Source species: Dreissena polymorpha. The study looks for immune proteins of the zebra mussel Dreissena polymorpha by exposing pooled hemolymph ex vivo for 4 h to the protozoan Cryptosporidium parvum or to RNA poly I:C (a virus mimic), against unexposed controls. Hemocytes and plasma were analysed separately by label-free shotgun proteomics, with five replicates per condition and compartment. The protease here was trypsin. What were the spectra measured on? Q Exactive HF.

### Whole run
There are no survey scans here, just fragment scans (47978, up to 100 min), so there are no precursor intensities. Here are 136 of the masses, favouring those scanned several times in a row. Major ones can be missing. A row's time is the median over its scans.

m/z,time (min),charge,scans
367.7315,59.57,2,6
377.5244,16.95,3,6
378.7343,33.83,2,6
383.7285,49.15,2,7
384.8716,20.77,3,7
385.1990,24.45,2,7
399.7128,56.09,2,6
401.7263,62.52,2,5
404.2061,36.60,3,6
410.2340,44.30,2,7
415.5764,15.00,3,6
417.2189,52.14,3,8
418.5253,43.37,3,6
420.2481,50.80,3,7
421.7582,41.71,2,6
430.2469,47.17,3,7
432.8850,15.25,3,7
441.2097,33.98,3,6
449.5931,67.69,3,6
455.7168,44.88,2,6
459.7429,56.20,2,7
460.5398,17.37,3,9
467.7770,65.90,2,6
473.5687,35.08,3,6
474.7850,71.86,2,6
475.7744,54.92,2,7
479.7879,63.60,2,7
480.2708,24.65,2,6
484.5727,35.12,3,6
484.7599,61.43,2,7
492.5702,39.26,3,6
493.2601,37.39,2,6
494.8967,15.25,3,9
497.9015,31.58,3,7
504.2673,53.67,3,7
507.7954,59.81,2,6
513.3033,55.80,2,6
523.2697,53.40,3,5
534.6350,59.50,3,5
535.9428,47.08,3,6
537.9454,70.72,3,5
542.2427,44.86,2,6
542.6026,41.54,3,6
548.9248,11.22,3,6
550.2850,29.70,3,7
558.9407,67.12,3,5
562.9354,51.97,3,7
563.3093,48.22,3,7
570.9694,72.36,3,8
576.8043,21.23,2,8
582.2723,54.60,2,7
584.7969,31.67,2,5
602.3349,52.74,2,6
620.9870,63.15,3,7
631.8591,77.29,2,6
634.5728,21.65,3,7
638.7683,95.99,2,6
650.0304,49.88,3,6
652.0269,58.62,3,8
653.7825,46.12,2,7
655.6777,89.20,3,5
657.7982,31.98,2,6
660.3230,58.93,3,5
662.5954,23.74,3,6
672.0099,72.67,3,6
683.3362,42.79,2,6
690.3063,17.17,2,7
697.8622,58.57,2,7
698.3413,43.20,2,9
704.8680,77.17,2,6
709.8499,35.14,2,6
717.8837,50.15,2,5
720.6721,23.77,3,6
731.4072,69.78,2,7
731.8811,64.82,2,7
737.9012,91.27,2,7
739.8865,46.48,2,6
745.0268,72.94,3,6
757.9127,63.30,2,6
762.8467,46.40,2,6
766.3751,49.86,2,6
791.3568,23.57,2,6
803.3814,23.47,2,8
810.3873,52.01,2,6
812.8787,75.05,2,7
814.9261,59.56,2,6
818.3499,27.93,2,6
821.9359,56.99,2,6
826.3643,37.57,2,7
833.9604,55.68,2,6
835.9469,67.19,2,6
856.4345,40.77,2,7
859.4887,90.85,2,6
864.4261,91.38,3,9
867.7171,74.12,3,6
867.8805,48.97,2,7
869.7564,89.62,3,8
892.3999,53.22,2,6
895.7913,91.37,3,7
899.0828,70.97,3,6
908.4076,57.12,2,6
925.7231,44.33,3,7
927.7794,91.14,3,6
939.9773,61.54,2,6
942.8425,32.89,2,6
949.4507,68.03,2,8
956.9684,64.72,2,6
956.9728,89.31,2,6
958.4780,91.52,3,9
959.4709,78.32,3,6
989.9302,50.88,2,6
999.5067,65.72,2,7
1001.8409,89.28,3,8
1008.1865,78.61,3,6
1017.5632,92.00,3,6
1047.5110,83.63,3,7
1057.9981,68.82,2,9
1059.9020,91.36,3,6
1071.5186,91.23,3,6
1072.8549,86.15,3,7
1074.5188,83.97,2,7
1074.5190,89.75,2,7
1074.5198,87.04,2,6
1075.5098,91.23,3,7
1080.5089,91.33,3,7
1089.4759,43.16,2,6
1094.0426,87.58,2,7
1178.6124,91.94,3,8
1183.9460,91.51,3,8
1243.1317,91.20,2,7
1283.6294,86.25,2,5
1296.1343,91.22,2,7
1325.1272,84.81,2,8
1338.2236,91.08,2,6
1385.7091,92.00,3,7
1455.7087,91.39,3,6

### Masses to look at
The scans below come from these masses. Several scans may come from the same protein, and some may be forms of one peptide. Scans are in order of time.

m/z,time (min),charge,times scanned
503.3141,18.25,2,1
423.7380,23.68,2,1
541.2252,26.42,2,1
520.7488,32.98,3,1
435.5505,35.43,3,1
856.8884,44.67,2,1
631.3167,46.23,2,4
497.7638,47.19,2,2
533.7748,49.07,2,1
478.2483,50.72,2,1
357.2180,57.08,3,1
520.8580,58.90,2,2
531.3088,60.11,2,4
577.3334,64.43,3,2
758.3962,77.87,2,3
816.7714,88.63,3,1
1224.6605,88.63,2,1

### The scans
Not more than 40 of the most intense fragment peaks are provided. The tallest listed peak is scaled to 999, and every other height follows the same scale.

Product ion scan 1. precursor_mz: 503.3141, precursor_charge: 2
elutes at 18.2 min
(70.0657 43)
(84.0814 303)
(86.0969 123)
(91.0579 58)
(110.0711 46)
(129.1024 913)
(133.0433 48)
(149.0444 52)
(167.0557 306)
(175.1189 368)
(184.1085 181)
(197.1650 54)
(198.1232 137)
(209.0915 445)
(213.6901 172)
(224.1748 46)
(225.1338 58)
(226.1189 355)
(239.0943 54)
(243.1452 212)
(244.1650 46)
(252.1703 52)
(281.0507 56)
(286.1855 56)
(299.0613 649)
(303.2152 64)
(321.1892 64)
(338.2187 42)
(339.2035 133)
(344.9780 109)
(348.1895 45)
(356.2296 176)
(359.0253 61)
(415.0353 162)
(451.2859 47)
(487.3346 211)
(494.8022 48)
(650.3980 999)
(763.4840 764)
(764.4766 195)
Call: KNLLSKFR [outside chance]
Source protein: Uncharacterized protein (DPMN_168940, A0A9D4F2W6), if the peptide is right
Peak labels:
  84.0814 immonium K-NH3
  86.0969 immonium L/I
  175.1189 y_1
  225.1338 b_2-H2O
  226.1189 b_2-NH3
  243.1452 b_2
  338.2187 b_3-H2O
  339.2035 b_3-NH3
  356.2296 b_3
  494.8022 parent-NH3 2+
  650.3980 y_5
  763.4840 y_6

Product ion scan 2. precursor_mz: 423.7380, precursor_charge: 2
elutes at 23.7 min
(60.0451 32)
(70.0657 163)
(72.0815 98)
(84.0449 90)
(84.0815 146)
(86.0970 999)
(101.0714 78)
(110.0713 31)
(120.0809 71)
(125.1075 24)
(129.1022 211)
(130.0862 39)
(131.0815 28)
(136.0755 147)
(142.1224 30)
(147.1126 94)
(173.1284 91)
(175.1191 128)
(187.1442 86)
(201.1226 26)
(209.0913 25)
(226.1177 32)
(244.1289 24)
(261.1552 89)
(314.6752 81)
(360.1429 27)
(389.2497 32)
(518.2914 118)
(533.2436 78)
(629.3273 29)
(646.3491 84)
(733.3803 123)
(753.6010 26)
Call: LSQETIR [secure]
Source protein: FAD-binding PCMH-type domain-containing protein (DPMN_056899, A0A9D4HU16)
Peak labels:
  60.0451 immonium S
  84.0449 immonium E-H2O
  86.0970 immonium L/I
  101.0714 immonium Q
  173.1284 a_2
  175.1191 y_1
  201.1226 b_2
  314.6752 y_5-H2O 2+
  389.2497 y_3
  518.2914 y_4
  629.3273 y_5-NH3
  646.3491 y_5
  733.3803 y_6

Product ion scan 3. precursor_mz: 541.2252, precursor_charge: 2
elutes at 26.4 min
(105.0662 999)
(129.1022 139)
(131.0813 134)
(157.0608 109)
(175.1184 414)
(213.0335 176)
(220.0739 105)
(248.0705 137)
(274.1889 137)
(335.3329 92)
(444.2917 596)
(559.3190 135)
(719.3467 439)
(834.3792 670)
Call: SC(+57.02)DC(+57.02)DGIVR [secure]
Source protein: Fibrinogen C-terminal domain-containing protein (DPMN_157166, A0A9D4EEY0)
Peak labels:
  175.1184 y_1
  220.0739 a_2
  248.0705 b_2
  274.1889 y_2
  444.2917 y_4
  559.3190 y_5
  719.3467 y_6
  834.3792 y_7

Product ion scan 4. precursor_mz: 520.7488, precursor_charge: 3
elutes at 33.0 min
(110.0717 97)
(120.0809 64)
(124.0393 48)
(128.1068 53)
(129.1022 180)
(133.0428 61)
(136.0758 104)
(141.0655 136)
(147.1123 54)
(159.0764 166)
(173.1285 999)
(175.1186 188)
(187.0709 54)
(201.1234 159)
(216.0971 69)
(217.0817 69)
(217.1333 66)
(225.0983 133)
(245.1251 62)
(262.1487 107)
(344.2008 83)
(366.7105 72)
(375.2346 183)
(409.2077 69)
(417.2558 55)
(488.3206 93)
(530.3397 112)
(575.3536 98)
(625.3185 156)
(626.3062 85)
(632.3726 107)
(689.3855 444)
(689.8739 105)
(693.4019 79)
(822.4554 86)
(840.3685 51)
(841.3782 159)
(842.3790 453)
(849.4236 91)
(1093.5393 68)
Call: no confident match

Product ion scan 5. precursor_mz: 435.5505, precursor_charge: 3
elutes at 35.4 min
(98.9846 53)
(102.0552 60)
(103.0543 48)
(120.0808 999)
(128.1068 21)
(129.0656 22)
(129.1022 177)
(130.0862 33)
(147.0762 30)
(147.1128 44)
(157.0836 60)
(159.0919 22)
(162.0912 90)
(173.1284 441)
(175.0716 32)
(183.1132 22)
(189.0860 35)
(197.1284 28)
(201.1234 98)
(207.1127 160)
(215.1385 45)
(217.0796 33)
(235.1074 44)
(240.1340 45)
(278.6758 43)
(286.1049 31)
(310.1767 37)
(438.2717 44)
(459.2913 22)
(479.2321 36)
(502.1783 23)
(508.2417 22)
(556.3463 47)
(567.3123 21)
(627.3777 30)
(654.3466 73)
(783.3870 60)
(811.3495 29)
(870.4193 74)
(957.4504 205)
Call: FSISSESEKYK [secure]
Source protein: Fibrinogen C-terminal domain-containing protein (DPMN_157166, A0A9D4EEY0)
Peak labels:
  102.0552 immonium E
  120.0808 immonium F
  129.1022 y_1-H2O
  130.0862 y_1-NH3
  147.0762 y_2-NH3 2+
  147.1128 y_1
  173.1284 int(SI-CO)
  175.0716 int(SS)
  183.1132 int(SI-H2O)
  189.0860 int(SE-CO)
  201.1234 int(SI)
  207.1127 a_2
  217.0796 int(SE)
  235.1074 b_2
  310.1767 y_2
  438.2717 y_3
  479.2321 y_8 2+
  508.2417 int(SEKY)
  567.3123 y_4
  654.3466 y_5
  783.3870 y_6
  870.4193 y_7
  957.4504 y_8

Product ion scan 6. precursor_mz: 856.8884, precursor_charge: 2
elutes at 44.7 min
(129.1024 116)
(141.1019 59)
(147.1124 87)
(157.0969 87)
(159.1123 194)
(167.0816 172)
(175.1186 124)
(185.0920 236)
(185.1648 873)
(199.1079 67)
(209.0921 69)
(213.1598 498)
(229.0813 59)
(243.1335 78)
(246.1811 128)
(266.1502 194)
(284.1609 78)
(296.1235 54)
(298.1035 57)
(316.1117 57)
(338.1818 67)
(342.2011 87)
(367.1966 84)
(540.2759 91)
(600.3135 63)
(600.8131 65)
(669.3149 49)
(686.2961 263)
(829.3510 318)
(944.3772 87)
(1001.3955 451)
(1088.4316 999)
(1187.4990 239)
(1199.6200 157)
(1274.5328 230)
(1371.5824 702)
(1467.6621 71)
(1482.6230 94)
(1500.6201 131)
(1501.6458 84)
Call: unidentified

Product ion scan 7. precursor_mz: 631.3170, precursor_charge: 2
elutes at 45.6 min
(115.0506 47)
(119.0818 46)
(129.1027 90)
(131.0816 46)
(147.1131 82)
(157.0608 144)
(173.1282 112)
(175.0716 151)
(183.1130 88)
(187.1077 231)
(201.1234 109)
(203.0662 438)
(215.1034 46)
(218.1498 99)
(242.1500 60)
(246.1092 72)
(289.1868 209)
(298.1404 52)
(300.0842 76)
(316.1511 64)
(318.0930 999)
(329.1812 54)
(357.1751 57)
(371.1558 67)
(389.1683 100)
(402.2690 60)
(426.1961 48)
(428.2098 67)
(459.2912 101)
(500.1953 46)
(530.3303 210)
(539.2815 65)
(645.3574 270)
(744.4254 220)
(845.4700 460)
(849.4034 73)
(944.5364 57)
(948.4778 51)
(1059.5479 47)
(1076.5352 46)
Call: SDDVTVDAGLAAK [secure]
Source protein: Annexin (DPMN_098065, A0A9D4R6A9)
Peak labels:
  129.1027 y_1-H2O
  147.1131 y_1
  175.0716 a_2
  187.1077 int(DV-CO)
  201.1234 y_2-NH3
  203.0662 b_2
  215.1034 int(DV)
  218.1498 y_2
  242.1500 int(AGL)
  289.1868 y_3
  298.1404 int(DVT-H2O)
  300.0842 b_3-H2O
  316.1511 int(DVT)
  318.0930 b_3
  357.1751 int(DAGL)
  402.2690 y_4
  459.2912 y_5
  500.1953 b_5-H2O
  530.3303 y_6
  645.3574 y_7
  744.4254 y_8
  845.4700 y_9
  944.5364 y_10

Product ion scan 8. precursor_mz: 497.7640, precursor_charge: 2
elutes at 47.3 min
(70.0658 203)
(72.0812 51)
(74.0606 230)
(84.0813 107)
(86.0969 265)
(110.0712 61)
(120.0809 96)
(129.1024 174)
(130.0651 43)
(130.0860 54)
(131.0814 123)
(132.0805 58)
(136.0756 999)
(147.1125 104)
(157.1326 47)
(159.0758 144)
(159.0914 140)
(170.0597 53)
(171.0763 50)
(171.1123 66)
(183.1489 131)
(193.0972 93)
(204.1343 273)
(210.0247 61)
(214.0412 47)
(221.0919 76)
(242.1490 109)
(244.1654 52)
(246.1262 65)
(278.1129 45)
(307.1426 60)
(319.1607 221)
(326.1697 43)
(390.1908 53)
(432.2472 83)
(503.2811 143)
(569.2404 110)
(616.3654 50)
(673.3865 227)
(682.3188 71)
Call: TGYGLAIDGK [favoured]
Peak labels:
  74.0606 a_1
  84.0813 immonium K-NH3
  86.0969 immonium L/I
  129.1024 y_1-H2O
  130.0860 y_1-NH3
  131.0814 a_2
  136.0756 immonium Y
  147.1125 y_1
  159.0758 b_2
  171.1123 int(GL)
  193.0972 int(GY-CO)
  204.1343 y_2
  221.0919 int(GY)
  242.1490 int(GLA)
  278.1129 int(GYG)
  319.1607 y_3
  432.2472 y_4
  503.2811 y_5
  616.3654 y_6
  673.3865 y_7

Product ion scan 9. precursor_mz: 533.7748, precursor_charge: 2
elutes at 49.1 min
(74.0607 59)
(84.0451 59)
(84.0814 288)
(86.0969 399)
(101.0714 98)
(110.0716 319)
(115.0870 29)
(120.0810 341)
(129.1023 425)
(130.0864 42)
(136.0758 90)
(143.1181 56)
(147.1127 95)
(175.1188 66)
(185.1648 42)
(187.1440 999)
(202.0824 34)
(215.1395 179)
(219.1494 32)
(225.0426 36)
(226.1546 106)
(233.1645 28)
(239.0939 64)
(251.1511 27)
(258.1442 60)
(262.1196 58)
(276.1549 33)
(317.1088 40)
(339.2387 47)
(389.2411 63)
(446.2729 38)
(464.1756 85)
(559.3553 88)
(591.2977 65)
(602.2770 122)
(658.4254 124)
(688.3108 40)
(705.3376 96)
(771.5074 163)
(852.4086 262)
Call: TLFNSDIEK [secure]
Source protein: Annexin (DPMN_098065, A0A9D4R6A9)
Peak labels:
  74.0607 a_1
  84.0451 immonium E-H2O
  84.0814 immonium K-NH3
  86.0969 immonium L/I
  120.0810 immonium F
  129.1023 y_1-H2O
  130.0864 y_1-NH3
  147.1127 y_1
  187.1440 a_2
  202.0824 int(NS)
  215.1395 b_2
  258.1442 y_2-H2O
  262.1196 int(FN)
  276.1549 y_2
  317.1088 int(NSD)
  389.2411 y_3
  464.1756 int(FNSD)
  591.2977 y_5
  688.3108 y_6-NH3
  705.3376 y_6
  852.4086 y_7

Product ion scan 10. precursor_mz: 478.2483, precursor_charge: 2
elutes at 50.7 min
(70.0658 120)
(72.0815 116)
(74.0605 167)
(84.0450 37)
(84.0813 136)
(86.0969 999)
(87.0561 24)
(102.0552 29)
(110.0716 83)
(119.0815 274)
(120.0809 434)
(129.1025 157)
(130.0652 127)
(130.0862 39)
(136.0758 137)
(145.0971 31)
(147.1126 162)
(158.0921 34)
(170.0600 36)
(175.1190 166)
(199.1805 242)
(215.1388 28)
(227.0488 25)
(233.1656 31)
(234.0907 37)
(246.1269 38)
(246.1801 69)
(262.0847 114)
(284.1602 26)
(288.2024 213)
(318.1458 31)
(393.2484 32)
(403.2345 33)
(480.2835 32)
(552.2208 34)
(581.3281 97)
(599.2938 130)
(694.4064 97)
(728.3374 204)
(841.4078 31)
Call: TC(+57.02)LTSFVK [secure]
Source protein: FAD-binding PCMH-type domain-containing protein (DPMN_056899, A0A9D4HU16)
Peak labels:
  72.0815 immonium V
  74.0605 a_1
  84.0813 immonium K-NH3
  86.0969 immonium L/I
  120.0809 immonium F
  129.1025 y_1-H2O
  130.0862 y_1-NH3
  147.1126 y_1
  215.1388 int(LT)
  234.0907 a_2
  246.1801 y_2
  262.0847 b_2
  393.2484 y_3
  480.2835 y_4
  581.3281 y_5
  694.4064 y_6

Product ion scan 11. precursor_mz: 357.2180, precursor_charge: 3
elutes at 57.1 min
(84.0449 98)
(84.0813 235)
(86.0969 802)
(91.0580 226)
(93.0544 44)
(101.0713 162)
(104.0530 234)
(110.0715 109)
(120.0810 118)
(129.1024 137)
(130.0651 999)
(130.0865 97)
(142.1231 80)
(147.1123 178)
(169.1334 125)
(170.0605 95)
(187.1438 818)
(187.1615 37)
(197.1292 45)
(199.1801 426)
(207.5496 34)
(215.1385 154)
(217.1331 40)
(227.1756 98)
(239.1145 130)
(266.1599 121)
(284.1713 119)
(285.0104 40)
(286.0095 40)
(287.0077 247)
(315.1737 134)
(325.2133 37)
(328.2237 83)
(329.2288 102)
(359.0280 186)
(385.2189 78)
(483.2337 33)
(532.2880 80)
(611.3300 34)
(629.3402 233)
Call: TILIPFTHK [secure]
Source protein: FAD-binding PCMH-type domain-containing protein (DPMN_056899, A0A9D4HU16)
Peak labels:
  84.0813 immonium K-NH3
  86.0969 immonium L/I
  110.0715 immonium H
  120.0810 immonium F
  129.1024 y_1-H2O
  130.0865 y_1-NH3
  147.1123 y_1
  187.1438 a_2
  197.1292 b_2-H2O
  199.1801 int(IL-CO)
  215.1385 b_2
  227.1756 int(IL)
  239.1145 int(TH)
  266.1599 y_2-H2O
  284.1713 y_2
  315.1737 y_5 2+
  328.2237 b_3
  385.2189 y_3
  483.2337 int(PFTH)
  532.2880 y_4
  611.3300 y_5-H2O
  629.3402 y_5

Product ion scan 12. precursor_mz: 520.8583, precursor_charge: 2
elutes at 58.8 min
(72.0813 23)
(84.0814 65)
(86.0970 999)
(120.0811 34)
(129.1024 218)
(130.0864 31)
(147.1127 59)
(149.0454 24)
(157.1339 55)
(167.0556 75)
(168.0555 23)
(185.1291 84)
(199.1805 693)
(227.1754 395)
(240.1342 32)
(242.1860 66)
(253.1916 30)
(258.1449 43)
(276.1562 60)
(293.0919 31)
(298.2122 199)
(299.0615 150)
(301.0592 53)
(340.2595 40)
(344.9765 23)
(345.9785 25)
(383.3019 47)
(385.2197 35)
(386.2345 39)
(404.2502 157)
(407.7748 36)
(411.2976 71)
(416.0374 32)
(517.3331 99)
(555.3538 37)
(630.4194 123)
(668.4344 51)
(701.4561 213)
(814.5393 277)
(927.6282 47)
Call: LLLALIKEK [secure]
Source protein: Annexin (DPMN_098065, A0A9D4R6A9)
Peak labels:
  84.0814 immonium K-NH3
  86.0970 immonium L/I
  129.1024 y_1-H2O
  130.0864 y_1-NH3
  147.1127 y_1
  157.1339 int(LA-CO)
  185.1291 int(LA)
  199.1805 a_2
  227.1754 b_2
  242.1860 int(IK)
  258.1449 y_2-H2O
  276.1562 y_2
  298.2122 int(LLA)
  340.2595 b_3
  383.3019 a_4
  404.2502 y_3
  407.7748 y_7 2+
  411.2976 b_4
  517.3331 y_4
  630.4194 y_5
  701.4561 y_6
  814.5393 y_7
  927.6282 y_8

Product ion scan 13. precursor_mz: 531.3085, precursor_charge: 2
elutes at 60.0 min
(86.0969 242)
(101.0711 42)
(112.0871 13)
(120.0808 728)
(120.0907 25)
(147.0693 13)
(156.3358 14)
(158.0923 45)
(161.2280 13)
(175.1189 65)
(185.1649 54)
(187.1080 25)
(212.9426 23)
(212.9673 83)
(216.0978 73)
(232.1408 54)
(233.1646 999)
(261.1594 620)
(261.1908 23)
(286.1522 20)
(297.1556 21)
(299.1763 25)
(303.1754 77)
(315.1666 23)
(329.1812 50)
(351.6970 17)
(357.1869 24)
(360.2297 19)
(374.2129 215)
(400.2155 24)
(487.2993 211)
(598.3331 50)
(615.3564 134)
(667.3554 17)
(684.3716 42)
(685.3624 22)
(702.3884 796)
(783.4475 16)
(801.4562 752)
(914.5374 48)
Call: FLVSQLAAGR [secure]
Source protein: Annexin (DPMN_098065, A0A9D4R6A9)
Peak labels:
  86.0969 immonium L/I
  101.0711 immonium Q
  112.0871 immonium R-NH3
  120.0808 immonium F
  158.0923 y_1-NH3
  175.1189 y_1
  187.1080 int(VS)
  216.0978 int(SQ)
  232.1408 y_2
  233.1646 a_2
  261.1594 b_2
  286.1522 y_3-NH3
  297.1556 int(VSQ-H2O)
  303.1754 y_3
  315.1666 int(VSQ)
  329.1812 int(SQL)
  351.6970 y_7 2+
  357.1869 y_4-NH3
  360.2297 b_3
  374.2129 y_4
  400.2155 int(SQLA)
  487.2993 y_5
  598.3331 y_6-NH3
  615.3564 y_6
  684.3716 y_7-H2O
  685.3624 y_7-NH3
  702.3884 y_7
  783.4475 y_8-H2O
  801.4562 y_8
  914.5374 y_9

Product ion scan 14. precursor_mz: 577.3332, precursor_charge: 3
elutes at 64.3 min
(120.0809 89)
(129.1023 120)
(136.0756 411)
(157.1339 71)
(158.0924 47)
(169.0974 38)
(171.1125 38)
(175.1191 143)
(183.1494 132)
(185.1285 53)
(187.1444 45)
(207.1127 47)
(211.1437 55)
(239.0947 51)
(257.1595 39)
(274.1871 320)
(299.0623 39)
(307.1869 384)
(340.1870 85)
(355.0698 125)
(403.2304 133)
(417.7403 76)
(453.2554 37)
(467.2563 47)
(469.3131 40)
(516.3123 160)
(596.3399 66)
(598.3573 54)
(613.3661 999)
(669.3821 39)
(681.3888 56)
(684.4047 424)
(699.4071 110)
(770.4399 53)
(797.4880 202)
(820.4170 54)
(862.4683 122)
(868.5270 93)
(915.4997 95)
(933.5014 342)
Call: KNLLSQIEVGEFPKK [outside chance]
Source protein: TIR domain-containing protein (DPMN_057607, A0A9D4HC97), if the peptide is right
Peak labels:
  120.0809 immonium F
  129.1023 y_1-H2O
  467.2563 y_8 2+
  469.3131 b_4
  684.4047 b_6
  797.4880 b_7
  915.4997 y_8-H2O
  933.5014 y_8

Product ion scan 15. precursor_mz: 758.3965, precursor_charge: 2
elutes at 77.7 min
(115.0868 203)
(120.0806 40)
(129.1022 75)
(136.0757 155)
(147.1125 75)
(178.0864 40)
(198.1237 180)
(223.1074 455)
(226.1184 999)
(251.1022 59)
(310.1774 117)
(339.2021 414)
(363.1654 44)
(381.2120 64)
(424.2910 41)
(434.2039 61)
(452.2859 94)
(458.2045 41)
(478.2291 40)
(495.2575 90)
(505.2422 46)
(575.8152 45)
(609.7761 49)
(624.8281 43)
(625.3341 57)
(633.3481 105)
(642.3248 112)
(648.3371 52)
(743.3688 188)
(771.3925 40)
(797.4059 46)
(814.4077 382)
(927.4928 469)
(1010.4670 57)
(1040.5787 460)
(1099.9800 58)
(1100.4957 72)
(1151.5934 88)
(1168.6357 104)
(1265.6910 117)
Call: SYPQLLATFNAYK [secure]
Source protein: Annexin (DPMN_098065, A0A9D4R6A9)
Peak labels:
  120.0806 immonium F
  129.1022 y_1-H2O
  136.0757 immonium Y
  147.1125 y_1
  198.1237 int(PQ-CO)
  223.1074 a_2
  226.1184 int(PQ)
  251.1022 b_2
  310.1774 y_2
  339.2021 int(PQL)
  363.1654 int(TFN)
  381.2120 y_3
  434.2039 int(ATFN)
  452.2859 int(PQLL)
  458.2045 b_4-H2O
  478.2291 y_4-NH3
  495.2575 y_4
  575.8152 y_10-H2O 2+
  624.8281 y_11-NH3 2+
  625.3341 y_11-NH3 2+ isotope
  633.3481 y_11 2+
  642.3248 y_5
  743.3688 y_6
  814.4077 y_7
  927.4928 y_8
  1040.5787 y_9
  1168.6357 y_10
  1265.6910 y_11

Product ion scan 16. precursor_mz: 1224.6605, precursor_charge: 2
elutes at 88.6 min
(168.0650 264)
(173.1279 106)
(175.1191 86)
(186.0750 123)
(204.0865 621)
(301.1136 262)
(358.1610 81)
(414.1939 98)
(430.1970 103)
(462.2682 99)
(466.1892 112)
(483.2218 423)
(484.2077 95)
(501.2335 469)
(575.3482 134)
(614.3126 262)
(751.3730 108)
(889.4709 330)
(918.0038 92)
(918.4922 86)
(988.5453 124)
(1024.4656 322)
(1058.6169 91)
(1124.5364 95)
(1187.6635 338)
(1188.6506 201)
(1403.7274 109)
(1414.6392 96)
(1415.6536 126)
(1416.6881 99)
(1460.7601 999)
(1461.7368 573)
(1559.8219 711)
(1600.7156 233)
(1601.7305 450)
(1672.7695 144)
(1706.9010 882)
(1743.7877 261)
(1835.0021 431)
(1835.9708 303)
Call: SINDAIKFVGTDEGALIEILSSR [probable]
Source protein: Annexin (DPMN_098065, A0A9D4R6A9)
Peak labels:
  173.1279 a_2
  175.1191 y_1
  301.1136 int(NDA)
  430.1970 b_4
  462.2682 y_4
  483.2218 b_5-H2O
  484.2077 b_5-NH3
  501.2335 b_5
  575.3482 y_5
  614.3126 b_6
  751.3730 b_15-NH3 2+
  889.4709 b_8
  918.0038 y_17 2+
  988.5453 b_9
  1058.6169 y_10
  1187.6635 y_11
  1403.7274 y_13
  1460.7601 y_14
  1559.8219 y_15
  1706.9010 y_16
  1835.0021 y_17

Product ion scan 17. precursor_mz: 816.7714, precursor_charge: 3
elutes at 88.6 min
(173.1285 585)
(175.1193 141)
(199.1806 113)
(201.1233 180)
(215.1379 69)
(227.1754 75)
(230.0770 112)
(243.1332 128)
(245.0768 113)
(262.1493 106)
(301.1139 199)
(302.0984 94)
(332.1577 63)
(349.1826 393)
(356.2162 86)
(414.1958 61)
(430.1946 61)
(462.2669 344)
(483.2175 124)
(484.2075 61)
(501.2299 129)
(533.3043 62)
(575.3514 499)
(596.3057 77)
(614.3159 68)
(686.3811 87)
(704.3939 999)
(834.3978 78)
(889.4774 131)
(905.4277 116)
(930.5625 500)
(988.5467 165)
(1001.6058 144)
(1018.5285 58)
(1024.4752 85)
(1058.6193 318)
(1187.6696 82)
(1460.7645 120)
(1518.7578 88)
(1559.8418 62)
The same neutral mass as scan 16, at another charge and at about the same time. Recurring here: scan 16's b_9, y_1, y_4, y_5, y_10, y_11, y_14 and y_15.
Call: SINDAIKFVGTDEGALIEILSSR [secure]
Source protein: Annexin (DPMN_098065, A0A9D4R6A9)
Peak labels:
  173.1285 a_2
  175.1193 y_1
  199.1806 int(LI-CO)
  201.1233 b_2
  215.1379 int(IE-CO)
  227.1754 int(LI)
  230.0770 int(ND)
  243.1332 int(IE)
  245.0768 int(DE)
  262.1493 y_2
  301.1139 int(NDA)
  302.0984 int(DEG)
  332.1577 y_3-NH3
  349.1826 y_3
  356.2162 int(LIE)
  414.1958 int(INDA)
  430.1946 b_4
  462.2669 y_4
  483.2175 b_5-H2O
  484.2075 b_5-NH3
  501.2299 b_5
  575.3514 y_5
  596.3057 b_6-H2O
  614.3159 b_6
  686.3811 y_6-H2O
  704.3939 y_6
  889.4774 b_8
  930.5625 y_8
  988.5467 b_9
  1001.6058 y_9
  1058.6193 y_10
  1187.6696 y_11
  1460.7645 y_14
  1518.7578 b_15
  1559.8418 y_15

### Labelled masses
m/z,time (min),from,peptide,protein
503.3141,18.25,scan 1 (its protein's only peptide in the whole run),KNLLSKFR (only a guess),"Uncharacterized protein (A0A9D4F2W6), if the peptide is right (rests on one peptide)"
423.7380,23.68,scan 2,LSQETIR,FAD-binding PCMH-type domain-containing protein (A0A9D4HU16)
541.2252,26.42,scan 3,SC(+57.02)DC(+57.02)DGIVR,Fibrinogen C-terminal domain-containing protein (A0A9D4EEY0)
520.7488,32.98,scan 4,not assigned,-
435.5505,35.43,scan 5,FSISSESEKYK,Fibrinogen C-terminal domain-containing protein (A0A9D4EEY0)
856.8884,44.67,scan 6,not assigned,-
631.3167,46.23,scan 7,SDDVTVDAGLAAK,Annexin (A0A9D4R6A9)
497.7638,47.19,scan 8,TGYGLAIDGK (uncertain),-
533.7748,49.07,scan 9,TLFNSDIEK,Annexin (A0A9D4R6A9)
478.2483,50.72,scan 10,TC(+57.02)LTSFVK,FAD-binding PCMH-type domain-containing protein (A0A9D4HU16)
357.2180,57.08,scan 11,TILIPFTHK,FAD-binding PCMH-type domain-containing protein (A0A9D4HU16)
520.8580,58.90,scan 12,LLLALIKEK,Annexin (A0A9D4R6A9)
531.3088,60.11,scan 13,FLVSQLAAGR,Annexin (A0A9D4R6A9)
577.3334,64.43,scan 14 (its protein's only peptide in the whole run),KNLLSQIEVGEFPKK (only a guess),"TIR domain-containing protein (A0A9D4HC97), if the peptide is right (rests on one peptide)"
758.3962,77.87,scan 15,SYPQLLATFNAYK,Annexin (A0A9D4R6A9)
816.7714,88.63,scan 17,SINDAIKFVGTDEGALIEILSSR,Annexin (A0A9D4R6A9)
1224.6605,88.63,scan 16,SINDAIKFVGTDEGALIEILSSR,Annexin (A0A9D4R6A9)

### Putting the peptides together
- Scans 2, 10 and 11: 3 peptides of FAD-binding PCMH-type domain-containing protein (DPMN_056899, A0A9D4HU16). These scans cover residues 229-245 and 729-735 of its 1110 residues.
- Scans 3 and 5: 2 peptides of Fibrinogen C-terminal domain-containing protein (DPMN_157166, A0A9D4EEY0). These scans cover residues 109-117 and 369-379 of its 471 residues.
- Scans 7, 9, 12, 13, 15, 16 and 17: 6 peptides of Annexin (DPMN_098065, A0A9D4R6A9). These scans cover residues 104-126, 140-148, 161-183, 211-223 and 320-328 of its 328 residues.